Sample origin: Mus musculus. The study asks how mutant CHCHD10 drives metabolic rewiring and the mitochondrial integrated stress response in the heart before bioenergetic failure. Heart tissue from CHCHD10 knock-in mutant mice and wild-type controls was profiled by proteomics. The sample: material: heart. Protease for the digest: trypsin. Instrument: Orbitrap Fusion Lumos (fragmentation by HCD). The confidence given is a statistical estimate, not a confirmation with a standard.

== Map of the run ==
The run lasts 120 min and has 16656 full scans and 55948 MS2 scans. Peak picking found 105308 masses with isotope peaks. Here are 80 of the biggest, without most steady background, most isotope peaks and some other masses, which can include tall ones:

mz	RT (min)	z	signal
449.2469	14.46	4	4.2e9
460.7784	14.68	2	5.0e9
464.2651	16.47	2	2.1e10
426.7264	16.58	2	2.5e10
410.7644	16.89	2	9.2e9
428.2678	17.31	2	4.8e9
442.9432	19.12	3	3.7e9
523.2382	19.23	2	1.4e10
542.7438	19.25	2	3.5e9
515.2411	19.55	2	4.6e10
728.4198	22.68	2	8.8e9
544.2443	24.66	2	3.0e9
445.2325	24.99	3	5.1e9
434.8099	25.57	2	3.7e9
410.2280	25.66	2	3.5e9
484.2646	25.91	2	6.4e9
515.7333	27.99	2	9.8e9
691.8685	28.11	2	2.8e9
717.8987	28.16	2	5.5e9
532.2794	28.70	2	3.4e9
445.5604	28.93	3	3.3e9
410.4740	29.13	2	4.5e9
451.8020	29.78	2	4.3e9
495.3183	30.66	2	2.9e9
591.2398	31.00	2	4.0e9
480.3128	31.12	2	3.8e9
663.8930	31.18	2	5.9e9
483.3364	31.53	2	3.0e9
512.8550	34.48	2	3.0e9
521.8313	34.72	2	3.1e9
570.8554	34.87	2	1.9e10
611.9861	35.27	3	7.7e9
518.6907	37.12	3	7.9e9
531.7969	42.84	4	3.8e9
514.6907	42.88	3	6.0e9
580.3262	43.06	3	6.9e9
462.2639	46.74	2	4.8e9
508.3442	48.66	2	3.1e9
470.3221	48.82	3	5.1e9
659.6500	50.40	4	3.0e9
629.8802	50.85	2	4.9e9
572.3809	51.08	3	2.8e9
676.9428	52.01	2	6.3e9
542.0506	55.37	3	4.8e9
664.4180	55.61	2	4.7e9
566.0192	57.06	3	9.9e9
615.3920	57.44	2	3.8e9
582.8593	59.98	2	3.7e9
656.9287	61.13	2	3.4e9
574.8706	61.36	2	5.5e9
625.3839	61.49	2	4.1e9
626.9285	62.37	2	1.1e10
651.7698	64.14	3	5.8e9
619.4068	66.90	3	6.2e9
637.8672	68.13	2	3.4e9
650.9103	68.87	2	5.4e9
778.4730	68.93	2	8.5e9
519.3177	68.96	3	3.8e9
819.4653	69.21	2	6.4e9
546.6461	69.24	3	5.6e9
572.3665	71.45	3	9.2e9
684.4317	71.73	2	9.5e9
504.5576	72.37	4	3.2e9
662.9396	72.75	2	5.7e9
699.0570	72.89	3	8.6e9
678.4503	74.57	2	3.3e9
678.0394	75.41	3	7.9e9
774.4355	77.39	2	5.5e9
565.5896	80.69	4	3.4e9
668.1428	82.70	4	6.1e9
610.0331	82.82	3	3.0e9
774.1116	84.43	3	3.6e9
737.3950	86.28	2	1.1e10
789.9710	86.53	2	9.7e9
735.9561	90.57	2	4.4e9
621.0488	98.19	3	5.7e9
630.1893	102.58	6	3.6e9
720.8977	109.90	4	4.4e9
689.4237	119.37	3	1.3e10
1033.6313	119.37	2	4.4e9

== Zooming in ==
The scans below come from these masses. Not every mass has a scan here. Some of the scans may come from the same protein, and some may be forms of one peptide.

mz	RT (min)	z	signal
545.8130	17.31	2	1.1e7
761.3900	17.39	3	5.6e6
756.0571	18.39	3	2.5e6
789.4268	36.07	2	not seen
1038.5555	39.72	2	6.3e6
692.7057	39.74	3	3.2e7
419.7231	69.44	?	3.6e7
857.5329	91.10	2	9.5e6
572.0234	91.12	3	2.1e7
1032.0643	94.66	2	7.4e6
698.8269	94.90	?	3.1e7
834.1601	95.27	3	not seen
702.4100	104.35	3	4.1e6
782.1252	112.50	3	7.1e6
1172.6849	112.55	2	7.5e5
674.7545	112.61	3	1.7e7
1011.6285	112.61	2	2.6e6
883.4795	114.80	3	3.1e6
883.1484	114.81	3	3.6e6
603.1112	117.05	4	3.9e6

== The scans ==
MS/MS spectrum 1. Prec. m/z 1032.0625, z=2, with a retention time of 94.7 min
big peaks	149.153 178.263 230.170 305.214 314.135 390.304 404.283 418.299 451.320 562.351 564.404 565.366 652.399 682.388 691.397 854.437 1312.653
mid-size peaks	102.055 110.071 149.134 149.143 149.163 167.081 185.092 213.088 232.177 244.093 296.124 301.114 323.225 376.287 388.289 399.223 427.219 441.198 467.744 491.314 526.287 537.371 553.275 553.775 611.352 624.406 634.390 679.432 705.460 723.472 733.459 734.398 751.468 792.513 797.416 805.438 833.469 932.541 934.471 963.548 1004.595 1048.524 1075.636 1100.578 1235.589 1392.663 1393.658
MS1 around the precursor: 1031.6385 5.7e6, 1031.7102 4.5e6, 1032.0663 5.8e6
Ranking: {"(+304.21)-LFSVPDFVGDAC(+57.02)K(+304.21)": 0.99}
Protein: Major vault protein (Mvp, Q9EQK5)
Fragment assignments: 244.093 GDA internal; 305.214 tag ion; 390.304 a_1; 418.299 b_1; 451.320 y_1; 537.371 a_2; 565.366 b_2; 611.352 y_2; 624.406 a_3; 634.390 b_3-18; 652.399 b_3; 682.388 y_3; 723.472 a_4; 733.459 b_4-18; 751.468 b_4; 797.416 y_4; 854.437 y_5; 963.548 b_6; 1100.578 y_7; 1312.653 y_9

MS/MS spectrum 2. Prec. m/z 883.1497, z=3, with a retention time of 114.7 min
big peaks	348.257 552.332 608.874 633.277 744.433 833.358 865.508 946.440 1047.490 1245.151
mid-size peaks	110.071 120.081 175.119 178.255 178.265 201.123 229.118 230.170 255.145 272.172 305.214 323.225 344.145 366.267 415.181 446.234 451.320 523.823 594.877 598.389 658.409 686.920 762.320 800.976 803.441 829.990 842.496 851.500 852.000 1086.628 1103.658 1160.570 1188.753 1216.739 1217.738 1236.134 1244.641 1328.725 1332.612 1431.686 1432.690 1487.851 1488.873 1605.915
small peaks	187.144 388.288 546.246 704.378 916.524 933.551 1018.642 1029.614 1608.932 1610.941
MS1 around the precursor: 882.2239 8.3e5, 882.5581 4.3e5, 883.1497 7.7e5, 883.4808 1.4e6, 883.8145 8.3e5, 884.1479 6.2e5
Ranking: {"(+304.21)-MREVLLGIVGDLTIAESNC(+57.02)PR": 0.99}
Protein: Collagen alpha-3(VI) chain (Col6a3, E9PWQ3)
Fragment assignments: 175.119 y_1; 201.123 EV-28 internal; 229.118 EV internal; 255.145 y_2-17; 272.172 y_2; 305.214 tag ion; 415.181 y_3-17; 523.823 b_6^2; 546.246 y_4; 552.332 b_7^2; 608.874 b_8^2; 633.277 y_5; 658.409 b_9^2; 686.920 b_10^2; 704.378 b_3-17; 744.433 b_11^2; 762.320 y_6; 800.976 b_12^2; 803.441 b_4-17; 833.358 y_7; 842.496 b_13-18^2; 851.500 b_13^2; 852.000 b_13^2 iso1; 916.524 b_5-17; 933.551 b_5; 946.440 y_8; 1029.614 b_6-17; 1047.490 y_9; 1086.628 b_7-17; 1103.658 b_7; 1160.570 y_10; 1188.753 a_8; 1216.739 b_8; 1217.738 b_8 iso1; 1332.612 y_12; 1431.686 y_13; 1432.690 y_13 iso1; 1487.851 b_11

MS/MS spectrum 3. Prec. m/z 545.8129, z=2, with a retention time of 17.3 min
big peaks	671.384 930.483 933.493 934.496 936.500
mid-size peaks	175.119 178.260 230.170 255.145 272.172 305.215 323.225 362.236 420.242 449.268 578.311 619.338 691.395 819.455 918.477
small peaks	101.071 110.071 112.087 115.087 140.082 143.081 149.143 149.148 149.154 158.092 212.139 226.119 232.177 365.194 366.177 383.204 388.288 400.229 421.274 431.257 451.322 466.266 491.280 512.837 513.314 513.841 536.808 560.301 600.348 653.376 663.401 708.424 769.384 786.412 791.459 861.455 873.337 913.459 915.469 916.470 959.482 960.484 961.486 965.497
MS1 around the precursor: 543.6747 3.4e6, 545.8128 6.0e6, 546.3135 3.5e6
Ranking: {"(+304.21)-DASLQPR": 0.99}
Protein: E3 ubiquitin-protein ligase RNF114 (Rnf114, Q9ET26)
Fragment assignments: 101.071 Imm-Q; 112.087 Imm-R-17; 158.092 y_1-17; 175.119 y_1; 255.145 y_2-17; 272.172 y_2; 305.215 tag ion; 383.204 y_3-17; 400.229 y_3; 420.242 b_1; 491.280 b_2; 513.314 y_4; 536.808 precursor-18^2; 560.301 b_3-18; 578.311 b_3; 600.348 y_5; 653.376 y_6-18; 663.401 a_4; 671.384 y_6; 691.395 b_4; 791.459 a_5; 819.455 b_5

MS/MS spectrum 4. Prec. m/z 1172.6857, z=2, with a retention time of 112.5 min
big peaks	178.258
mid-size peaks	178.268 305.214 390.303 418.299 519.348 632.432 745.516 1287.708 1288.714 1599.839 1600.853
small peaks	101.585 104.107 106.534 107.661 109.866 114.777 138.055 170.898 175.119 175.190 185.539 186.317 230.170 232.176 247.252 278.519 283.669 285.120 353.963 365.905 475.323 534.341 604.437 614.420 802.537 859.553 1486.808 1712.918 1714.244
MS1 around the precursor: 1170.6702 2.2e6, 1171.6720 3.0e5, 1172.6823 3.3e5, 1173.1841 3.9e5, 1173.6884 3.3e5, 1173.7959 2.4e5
Ranking: {"(+304.21)-LTLLGGPTPNTGAALEFVLR": 0.90}
Protein: Collagen alpha-3(VI) chain (Col6a3, E9PWQ3)
Fragment assignments: 175.119 y_1; 305.214 tag ion; 390.303 a_1; 418.299 b_1; 519.348 b_2; 534.341 y_4; 604.437 a_3; 614.420 b_3-18; 632.432 b_3; 745.516 b_4; 802.537 b_5; 859.553 b_6; 1287.708 y_12; 1288.714 y_12 iso1; 1599.839 y_16; 1600.853 y_16 iso1

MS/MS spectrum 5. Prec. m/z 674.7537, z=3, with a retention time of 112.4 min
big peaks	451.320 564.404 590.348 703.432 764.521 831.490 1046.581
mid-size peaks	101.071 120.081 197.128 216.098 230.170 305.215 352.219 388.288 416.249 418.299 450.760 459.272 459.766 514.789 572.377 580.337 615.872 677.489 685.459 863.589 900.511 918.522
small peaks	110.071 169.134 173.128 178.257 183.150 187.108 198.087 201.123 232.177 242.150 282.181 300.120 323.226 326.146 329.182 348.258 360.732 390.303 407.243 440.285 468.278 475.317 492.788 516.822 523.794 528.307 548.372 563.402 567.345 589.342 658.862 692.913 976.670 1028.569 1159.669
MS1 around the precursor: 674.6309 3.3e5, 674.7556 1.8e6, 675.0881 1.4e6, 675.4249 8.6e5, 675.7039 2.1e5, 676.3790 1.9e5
Ranking: {"(+304.21)-IGDLQSQIVSLLK(+304.21)": 0.99}
Protein: Collagen alpha-3(VI) chain (Col6a3, E9PWQ3)
Fragment assignments: 101.071 Imm-Q; 173.128 SL-28 internal; 187.108 VS internal; 198.087 QS-18 internal; 201.123 SL internal; 216.098 QS internal; 242.150 LQ internal; 305.215 tag ion; 329.182 LQS internal; 390.303 a_1; 418.299 b_1; 451.320 y_1; 475.317 b_2; 564.404 y_2; 590.348 b_3; 677.489 y_3; 703.432 b_4; 764.521 y_4; 831.490 b_5; 863.589 y_5; 900.511 b_6-18; 918.522 b_6; 976.670 y_6; 1028.569 b_7-18; 1046.581 b_7; 1159.669 b_8

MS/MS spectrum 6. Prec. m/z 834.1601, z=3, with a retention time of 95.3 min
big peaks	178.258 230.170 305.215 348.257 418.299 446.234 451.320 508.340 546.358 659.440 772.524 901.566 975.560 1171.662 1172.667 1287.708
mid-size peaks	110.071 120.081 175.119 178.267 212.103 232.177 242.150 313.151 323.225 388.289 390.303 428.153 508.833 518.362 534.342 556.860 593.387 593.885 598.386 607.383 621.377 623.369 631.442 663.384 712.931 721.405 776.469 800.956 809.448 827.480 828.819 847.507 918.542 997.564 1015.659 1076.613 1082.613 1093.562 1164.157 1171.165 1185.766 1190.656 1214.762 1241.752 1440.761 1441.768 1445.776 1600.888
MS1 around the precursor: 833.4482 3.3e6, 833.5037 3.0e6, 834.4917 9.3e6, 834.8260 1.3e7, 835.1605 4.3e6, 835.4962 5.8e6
Compared with scan 4, the neutral mass is about 156.10 Da heavier. The peaks in common include that scan's y_1, y_4 and y_12. Moved by the same mass: scan 4's b_6 to 1015.659 (b_7 here).
Ranking: {"(+304.21)-RLTLLGGPTPNTGAALEFVLR": 0.98}
Protein: Collagen alpha-3(VI) chain (Col6a3, E9PWQ3)
Fragment assignments: 120.081 Imm-F; 175.119 y_1; 212.103 GGP internal; 305.215 tag ion; 313.151 TPN internal; 508.340 b_7^2; 534.342 y_4; 556.860 b_8^2; 598.386 b_9-18^2; 607.383 b_9^2; 663.384 y_5; 712.931 b_11^2; 776.469 y_6; 827.480 b_14^2; 847.507 y_7; 918.542 y_8; 975.560 y_9; 1015.659 b_7; 1076.613 y_10; 1190.656 y_11; 1287.708 y_12
Another precursor seems to contribute: (+304.21)-LQLLEPFDK(+304.21)WDGK(+304.21), 3+, precursor 834.50. Ions: 451.320 y_1; 546.358 b_2; 623.369 y_3; 659.440 b_3; 772.524 b_4; 809.448 y_4; 901.566 b_5; 1241.752 y_5

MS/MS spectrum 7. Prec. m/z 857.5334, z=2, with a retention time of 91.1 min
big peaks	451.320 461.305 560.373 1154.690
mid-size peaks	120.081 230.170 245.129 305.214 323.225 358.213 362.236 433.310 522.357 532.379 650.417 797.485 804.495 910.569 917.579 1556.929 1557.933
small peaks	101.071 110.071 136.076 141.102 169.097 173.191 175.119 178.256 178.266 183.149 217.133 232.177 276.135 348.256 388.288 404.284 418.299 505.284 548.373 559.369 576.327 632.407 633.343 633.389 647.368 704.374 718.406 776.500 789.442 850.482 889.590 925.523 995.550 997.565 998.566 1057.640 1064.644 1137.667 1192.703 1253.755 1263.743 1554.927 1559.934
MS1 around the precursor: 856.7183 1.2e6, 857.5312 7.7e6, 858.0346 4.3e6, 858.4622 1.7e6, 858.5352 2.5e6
Ranking: {"(+304.21)-GVVPFIFQAK(+304.21)": 0.99}
Protein: Collagen alpha-3(VI) chain (Col6a3, E9PWQ3)
Fragment assignments: 101.071 Imm-Q; 120.081 Imm-F; 217.133 PF-28 internal; 245.129 PF internal; 276.135 FQ internal; 305.214 tag ion; 358.213 PFI internal; 362.236 b_1; 433.310 a_2; 451.320 y_1; 461.305 b_2; 505.284 PFIF internal; 522.357 y_2; 532.379 a_3; 560.373 b_3; 632.407 y_3-18; 633.343 PFIFQ internal; 633.389 y_3-17; 650.417 y_3; 704.374 PFIFQA internal; 776.500 a_5; 797.485 y_4; 804.495 b_5; 889.590 a_6; 910.569 y_5; 917.579 b_6; 1057.640 y_6; 1064.644 b_7; 1137.667 y_7-17; 1154.690 y_7; 1192.703 b_8; 1253.755 y_8; 1263.743 b_9

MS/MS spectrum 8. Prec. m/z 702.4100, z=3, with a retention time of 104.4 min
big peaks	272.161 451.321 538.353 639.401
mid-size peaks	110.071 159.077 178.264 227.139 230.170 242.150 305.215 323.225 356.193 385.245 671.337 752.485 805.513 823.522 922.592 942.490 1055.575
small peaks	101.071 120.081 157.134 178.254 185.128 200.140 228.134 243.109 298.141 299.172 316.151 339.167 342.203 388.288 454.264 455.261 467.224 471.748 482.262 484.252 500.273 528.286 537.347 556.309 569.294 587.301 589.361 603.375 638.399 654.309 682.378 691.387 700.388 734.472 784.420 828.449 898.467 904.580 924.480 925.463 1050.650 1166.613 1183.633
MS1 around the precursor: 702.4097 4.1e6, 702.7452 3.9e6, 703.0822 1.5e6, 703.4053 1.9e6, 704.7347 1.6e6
Ranking: {"SALLDSIQNLQVALTSK(+304.21)": 0.99}
Protein: Collagen alpha-3(VI) chain (Col6a3, E9PWQ3)
Fragment assignments: 101.071 Imm-Q; 157.134 AL-28 internal; 159.077 b_2; 185.128 AL internal; 200.140 NL-28 internal; 228.134 NL internal; 242.150 IQ internal; 243.109 QN internal; 272.161 b_3; 298.141 LDS-18 internal; 299.172 QVA internal; 305.215 tag ion; 316.151 LDS internal; 342.203 LLD internal; 356.193 IQN internal; 385.245 b_4; 451.321 y_1; 455.261 NLQV internal; 482.262 b_5-18; 484.252 QNLQ internal; 500.273 b_5; 538.353 y_2; 569.294 b_6-18; 587.301 b_6; 639.401 y_3; 682.378 b_7-18; 700.388 b_7; 734.472 y_4-18; 752.485 y_4; 805.513 y_5-18; 823.522 y_5; 828.449 b_8; 904.580 y_6-18; 922.592 y_6; 924.480 b_9-18; 925.463 b_9-17; 942.490 b_9; 1050.650 y_7; 1055.575 b_10; 1166.613 b_11-17; 1183.633 b_11

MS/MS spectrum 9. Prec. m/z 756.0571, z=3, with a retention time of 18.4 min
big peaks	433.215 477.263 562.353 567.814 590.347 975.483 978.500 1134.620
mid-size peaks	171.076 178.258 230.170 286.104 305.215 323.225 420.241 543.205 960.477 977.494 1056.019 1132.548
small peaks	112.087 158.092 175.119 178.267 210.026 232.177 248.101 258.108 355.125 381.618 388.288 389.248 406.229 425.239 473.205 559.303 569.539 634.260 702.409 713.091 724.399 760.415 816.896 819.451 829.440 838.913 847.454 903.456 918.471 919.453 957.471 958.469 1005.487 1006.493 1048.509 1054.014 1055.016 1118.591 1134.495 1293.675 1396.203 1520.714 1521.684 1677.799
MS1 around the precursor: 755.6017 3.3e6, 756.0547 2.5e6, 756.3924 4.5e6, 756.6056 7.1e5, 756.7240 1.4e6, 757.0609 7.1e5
Ranking: {"(+304.21)-DGIP(+15.99)GSP(+15.99)GDPGK(+304.21)DGGSGR": 0.75, "none of these": 0.25}
Protein: Collagen alpha-3(VI) chain (Col6a3, E9PWQ3), if the peptide is right
Fragment assignments: 112.087 Imm-R-17; 158.092 y_1-17; 171.076 P(+15.99)G internal; 175.119 y_1; 258.108 P(+15.99)GS internal; 286.104 P(+15.99)GD internal; 305.215 tag ion; 420.241 b_1; 433.215 y_5; 477.263 b_2; 543.205 P(+15.99)GSP(+15.99)GD internal; 559.303 y_9-17^2; 562.353 a_3; 567.814 y_9^2; 590.347 b_3; 702.409 DPGK(+304.21) internal; 760.415 b_5; 819.451 a_6; 829.440 b_6-18; 838.913 y_15^2; 847.454 b_6; 1132.548 b_9; 1134.620 y_9

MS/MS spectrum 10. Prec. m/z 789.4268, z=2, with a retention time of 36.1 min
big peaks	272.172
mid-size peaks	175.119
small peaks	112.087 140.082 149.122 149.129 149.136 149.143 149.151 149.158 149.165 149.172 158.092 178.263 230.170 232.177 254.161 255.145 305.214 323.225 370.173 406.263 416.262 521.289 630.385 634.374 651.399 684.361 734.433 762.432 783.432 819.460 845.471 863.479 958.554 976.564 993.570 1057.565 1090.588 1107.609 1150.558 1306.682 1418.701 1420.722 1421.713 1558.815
Ranking: {"(+304.21)-TDLQTITNDPR": 0.99}
Protein: Collagen alpha-3(VI) chain (Col6a3, E9PWQ3)
Fragment assignments: 112.087 Imm-R-17; 158.092 y_1-17; 175.119 y_1; 254.161 y_2-18; 255.145 y_2-17; 272.172 y_2; 305.214 tag ion; 370.173 y_3-17; 406.263 b_1; 521.289 b_2; 634.374 b_3; 734.433 a_4; 762.432 b_4; 845.471 b_5-18; 863.479 b_5; 958.554 b_6-18; 976.564 b_6; 1057.565 y_9; 1306.682 b_9

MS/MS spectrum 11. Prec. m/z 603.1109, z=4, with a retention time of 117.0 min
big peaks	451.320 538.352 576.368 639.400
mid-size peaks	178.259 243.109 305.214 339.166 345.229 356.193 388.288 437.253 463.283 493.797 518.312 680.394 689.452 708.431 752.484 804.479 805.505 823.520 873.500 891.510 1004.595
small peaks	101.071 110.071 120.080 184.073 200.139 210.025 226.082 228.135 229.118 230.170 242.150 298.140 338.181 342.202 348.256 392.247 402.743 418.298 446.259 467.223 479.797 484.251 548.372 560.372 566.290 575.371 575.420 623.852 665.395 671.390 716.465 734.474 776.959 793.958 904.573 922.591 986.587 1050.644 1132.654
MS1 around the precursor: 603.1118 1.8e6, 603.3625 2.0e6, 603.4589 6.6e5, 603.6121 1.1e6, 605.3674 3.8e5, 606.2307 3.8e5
Relative to scan 8, the neutral mass is about 304.21 Da heavier. Recurring here: scan 8's y_1, y_2, y_3, y_4, y_5, y_6 and y_7. Moved by the same mass: that scan's b_2 to 463.283, b_3 to 576.368, b_4 to 689.452, b_5 to 804.479, b_6 to 891.510.
Ranking: {"(+304.21)-SALLDSIQNLQVALTSK(+304.21)": 0.99}
Protein: Collagen alpha-3(VI) chain (Col6a3, E9PWQ3)
Fragment assignments: 101.071 Imm-Q; 200.139 NL-28 internal; 228.135 NL internal; 229.118 LD internal; 242.150 IQ internal; 243.109 QN internal; 305.214 tag ion; 342.202 LLD internal; 356.193 IQN internal; 392.247 b_1; 451.320 y_1; 463.283 b_2; 484.251 QNLQ internal; 538.352 y_2; 548.372 a_3; 576.368 b_3; 639.400 y_3; 689.452 b_4; 734.474 y_4-18; 752.484 y_4; 804.479 b_5; 805.505 y_5-18; 823.520 y_5; 873.500 b_6-18; 891.510 b_6; 904.573 y_6-18; 922.591 y_6; 986.587 b_7-18; 1004.595 b_7; 1050.644 y_7; 1132.654 b_8

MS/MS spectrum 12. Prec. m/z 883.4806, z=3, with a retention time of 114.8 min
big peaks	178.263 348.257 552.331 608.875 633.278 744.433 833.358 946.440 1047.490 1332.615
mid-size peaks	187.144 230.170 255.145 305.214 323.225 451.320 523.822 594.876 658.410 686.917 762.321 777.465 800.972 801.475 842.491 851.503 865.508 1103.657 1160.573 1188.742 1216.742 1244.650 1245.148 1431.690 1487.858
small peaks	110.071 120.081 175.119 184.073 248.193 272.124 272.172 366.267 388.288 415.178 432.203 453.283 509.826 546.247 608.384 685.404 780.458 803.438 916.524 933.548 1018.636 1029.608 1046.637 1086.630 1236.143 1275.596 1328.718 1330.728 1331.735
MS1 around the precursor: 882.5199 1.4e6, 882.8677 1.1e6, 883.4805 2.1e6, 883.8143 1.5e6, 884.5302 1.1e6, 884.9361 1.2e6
Ranking: {"(+304.21)-MREVLLGIVGDLTIAESNC(+57.02)PR isolated at M+1": 0.99}
Protein: Collagen alpha-3(VI) chain (Col6a3, E9PWQ3)
Fragment assignments: 175.119 y_1; 255.145 y_2-17; 272.124 VGD internal; 272.172 y_2; 305.214 tag ion; 415.178 y_3-17; 432.203 y_3; 523.822 b_6^2; 546.247 y_4; 552.331 b_7^2; 608.875 b_8^2; 633.278 y_5; 658.410 b_9^2; 686.917 b_10^2; 744.433 b_11^2; 762.321 y_6; 800.972 b_12^2; 801.475 b_12^2 iso1; 803.438 b_4-17; 833.358 y_7; 842.491 b_13-18^2; 851.503 b_13^2; 916.524 b_5-17; 933.548 b_5; 946.440 y_8; 1018.636 a_6; 1029.608 b_6-17; 1046.637 b_6; 1047.490 y_9; 1086.630 b_7-17; 1103.657 b_7; 1160.573 y_10; 1188.742 a_8; 1216.742 b_8; 1275.596 y_11; 1332.615 y_12; 1431.690 y_13; 1487.858 b_11

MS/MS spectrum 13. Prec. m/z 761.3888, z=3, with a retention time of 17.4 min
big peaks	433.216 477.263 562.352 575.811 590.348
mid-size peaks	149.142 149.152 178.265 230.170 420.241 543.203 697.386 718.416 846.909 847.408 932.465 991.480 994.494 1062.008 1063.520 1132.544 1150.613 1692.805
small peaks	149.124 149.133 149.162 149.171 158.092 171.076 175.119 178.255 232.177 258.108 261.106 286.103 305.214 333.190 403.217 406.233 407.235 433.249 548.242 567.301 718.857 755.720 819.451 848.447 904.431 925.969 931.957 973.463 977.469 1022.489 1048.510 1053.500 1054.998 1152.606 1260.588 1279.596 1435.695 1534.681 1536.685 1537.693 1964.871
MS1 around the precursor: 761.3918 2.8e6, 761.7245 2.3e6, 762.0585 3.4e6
Ranking: {"(+304.21)-DGIP(+15.99)GSP(+15.99)GDP(+15.99)GK(+304.21)DGGSGR": 0.40, "none of these": 0.60}
Protein: Collagen alpha-3(VI) chain (Col6a3, E9PWQ3), if the peptide is right
Fragment assignments: 158.092 y_1-17; 171.076 P(+15.99)G internal; 175.119 y_1; 258.108 P(+15.99)GS internal; 286.103 P(+15.99)GD internal; 305.214 tag ion; 420.241 b_1; 433.216 y_5; 477.263 b_2; 543.203 P(+15.99)GSP(+15.99)GD internal; 548.242 y_6; 562.352 a_3; 567.301 y_9-17^2; 575.811 y_9^2; 590.348 b_3; 755.720 precursor-17^3; 846.909 y_15^2; 847.408 y_15^2 iso1; 931.957 y_17^2; 932.465 y_17^2 iso1; 1132.544 b_9; 1150.613 y_9; 1692.805 y_15

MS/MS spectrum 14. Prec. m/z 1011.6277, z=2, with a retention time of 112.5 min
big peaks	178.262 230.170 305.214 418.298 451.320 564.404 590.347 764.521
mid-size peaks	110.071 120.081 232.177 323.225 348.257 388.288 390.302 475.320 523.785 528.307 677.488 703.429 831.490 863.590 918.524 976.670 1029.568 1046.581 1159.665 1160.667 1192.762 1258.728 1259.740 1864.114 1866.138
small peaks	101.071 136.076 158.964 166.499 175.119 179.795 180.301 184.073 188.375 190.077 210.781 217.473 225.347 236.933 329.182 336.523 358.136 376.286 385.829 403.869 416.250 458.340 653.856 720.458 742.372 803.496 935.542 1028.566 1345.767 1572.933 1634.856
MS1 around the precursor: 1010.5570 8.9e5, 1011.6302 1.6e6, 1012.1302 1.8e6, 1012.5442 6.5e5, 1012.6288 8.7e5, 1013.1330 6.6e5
The same neutral mass as scan 5, in a different charge state and at about the same time. Shared peaks include that scan's b_7, b_8, y_1, y_2, y_3, y_4, y_5 and y_6.
Ranking: {"(+304.21)-IGDLQSQIVSLLK(+304.21)": 0.99}
Protein: Collagen alpha-3(VI) chain (Col6a3, E9PWQ3)
Fragment assignments: 101.071 Imm-Q; 305.214 tag ion; 329.182 LQS internal; 390.302 a_1; 418.298 b_1; 451.320 y_1; 475.320 b_2; 564.404 y_2; 590.347 b_3; 677.488 y_3; 703.429 b_4; 764.521 y_4; 803.496 a_5; 831.490 b_5; 863.590 y_5; 918.524 b_6; 976.670 y_6; 1028.566 b_7-18; 1046.581 b_7; 1159.665 b_8; 1160.667 b_8 iso1; 1258.728 b_9; 1345.767 b_10

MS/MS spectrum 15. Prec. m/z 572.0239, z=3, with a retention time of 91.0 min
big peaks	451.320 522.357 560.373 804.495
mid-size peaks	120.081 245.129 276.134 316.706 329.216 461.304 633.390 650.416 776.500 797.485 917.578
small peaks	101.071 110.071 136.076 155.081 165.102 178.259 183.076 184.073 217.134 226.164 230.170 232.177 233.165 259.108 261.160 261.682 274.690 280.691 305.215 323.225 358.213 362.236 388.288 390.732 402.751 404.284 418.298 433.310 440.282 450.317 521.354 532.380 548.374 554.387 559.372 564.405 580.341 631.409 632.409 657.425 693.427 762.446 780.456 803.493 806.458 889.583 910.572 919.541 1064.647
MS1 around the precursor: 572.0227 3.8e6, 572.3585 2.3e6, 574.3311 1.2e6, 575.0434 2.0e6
Same neutral mass as scan 7, at another charge and at about the same time. Recurring here: that scan's b_5, b_6, b_7, y_1, y_2, y_3, y_4 and y_5.
Ranking: {"(+304.21)-GVVPFIFQAK(+304.21)": 0.99}
Protein: Collagen alpha-3(VI) chain (Col6a3, E9PWQ3)
Fragment assignments: 101.071 Imm-Q; 120.081 Imm-F; 217.134 PF-28 internal; 226.164 y_1^2; 233.165 FI-28 internal; 245.129 PF internal; 261.160 FI internal; 261.682 y_2^2; 276.134 FQ internal; 305.215 tag ion; 358.213 PFI internal; 362.236 b_1; 390.732 y_4-17^2; 433.310 a_2; 451.320 y_1; 461.304 b_2; 522.357 y_2; 532.380 a_3; 560.373 b_3; 632.409 y_3-18; 633.390 y_3-17; 650.416 y_3; 657.425 b_4; 776.500 a_5; 780.456 y_4-17; 797.485 y_4; 804.495 b_5; 889.583 a_6; 910.572 y_5; 917.578 b_6; 1064.647 b_7

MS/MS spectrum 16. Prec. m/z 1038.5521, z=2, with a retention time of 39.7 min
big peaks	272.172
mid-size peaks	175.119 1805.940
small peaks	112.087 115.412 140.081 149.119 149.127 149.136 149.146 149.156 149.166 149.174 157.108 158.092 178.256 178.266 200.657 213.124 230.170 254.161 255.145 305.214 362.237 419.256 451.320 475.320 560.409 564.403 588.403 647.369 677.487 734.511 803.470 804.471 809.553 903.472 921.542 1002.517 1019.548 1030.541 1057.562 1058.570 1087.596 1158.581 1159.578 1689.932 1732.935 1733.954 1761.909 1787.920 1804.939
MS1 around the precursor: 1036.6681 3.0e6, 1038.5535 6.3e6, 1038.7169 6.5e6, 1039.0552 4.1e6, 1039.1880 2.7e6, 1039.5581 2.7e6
Compared with scan 10, this peptide measures about 498.25 Da heavier. The peaks in common include that scan's y_1, y_2 and y_9. Shifted by that mass: that scan's b_2 to 1019.548 (b_6 here), b_9 to 1804.939 (b_13 here).
Ranking: {"(+304.21)-NIDRTDLQTITNDPR": 0.99}
Protein: Collagen alpha-3(VI) chain (Col6a3, E9PWQ3)
Fragment assignments: 112.087 Imm-R-17; 157.108 y_1-18; 158.092 y_1-17; 175.119 y_1; 254.161 y_2-18; 255.145 y_2-17; 272.172 y_2; 305.214 tag ion; 419.256 b_1; 647.369 b_3; 803.470 b_4; 804.471 b_4 iso1; 1002.517 b_6-17; 1019.548 b_6; 1057.562 y_9; 1058.570 y_9 iso1; 1787.920 b_13-17; 1804.939 b_13

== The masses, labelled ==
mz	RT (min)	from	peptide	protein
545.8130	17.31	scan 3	(+304.21)-DASLQPR	Rnf114
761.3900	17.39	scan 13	(+304.21)-DGIP(+15.99)GSP(+15.99)GDP(+15.99)GK(+304.21)DGGSGR (only a guess)	Col6a3, if the peptide is right
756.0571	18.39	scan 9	(+304.21)-DGIP(+15.99)GSP(+15.99)GDPGK(+304.21)DGGSGR (uncertain)	Col6a3, if the peptide is right
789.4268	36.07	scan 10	(+304.21)-TDLQTITNDPR	Col6a3
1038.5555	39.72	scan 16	(+304.21)-NIDRTDLQTITNDPR	Col6a3
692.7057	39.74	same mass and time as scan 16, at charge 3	(+304.21)-NIDRTDLQTITNDPR	Col6a3
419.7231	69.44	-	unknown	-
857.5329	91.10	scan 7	(+304.21)-GVVPFIFQAK(+304.21)	Col6a3
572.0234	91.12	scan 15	(+304.21)-GVVPFIFQAK(+304.21)	Col6a3
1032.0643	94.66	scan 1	(+304.21)-LFSVPDFVGDAC(+57.02)K(+304.21)	Mvp
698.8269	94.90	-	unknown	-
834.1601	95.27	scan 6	(+304.21)-RLTLLGGPTPNTGAALEFVLR	Col6a3
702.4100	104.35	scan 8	SALLDSIQNLQVALTSK(+304.21)	Col6a3
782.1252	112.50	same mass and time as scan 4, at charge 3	(+304.21)-LTLLGGPTPNTGAALEFVLR	Col6a3
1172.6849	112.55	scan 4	(+304.21)-LTLLGGPTPNTGAALEFVLR	Col6a3
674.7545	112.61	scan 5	(+304.21)-IGDLQSQIVSLLK(+304.21)	Col6a3
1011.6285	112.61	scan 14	(+304.21)-IGDLQSQIVSLLK(+304.21)	Col6a3
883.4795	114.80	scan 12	(+304.21)-MREVLLGIVGDLTIAESNC(+57.02)PR isolated at M+1	Col6a3
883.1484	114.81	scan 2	(+304.21)-MREVLLGIVGDLTIAESNC(+57.02)PR	Col6a3
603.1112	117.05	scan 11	(+304.21)-SALLDSIQNLQVALTSK(+304.21)	Col6a3

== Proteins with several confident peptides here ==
- Scans 2, 4, 5, 6, 7, 8, 10, 11, 12, 14, 15 and 16: 8 peptides of Collagen alpha-3(VI) chain (Col6a3, E9PWQ3). These scans cover residues 966-975, 1001-1013, 1094-1114, 1574-1588, 2418-2438 and 2464-2480 of its 3284 residues. Scans 9 and 13 may belong here too.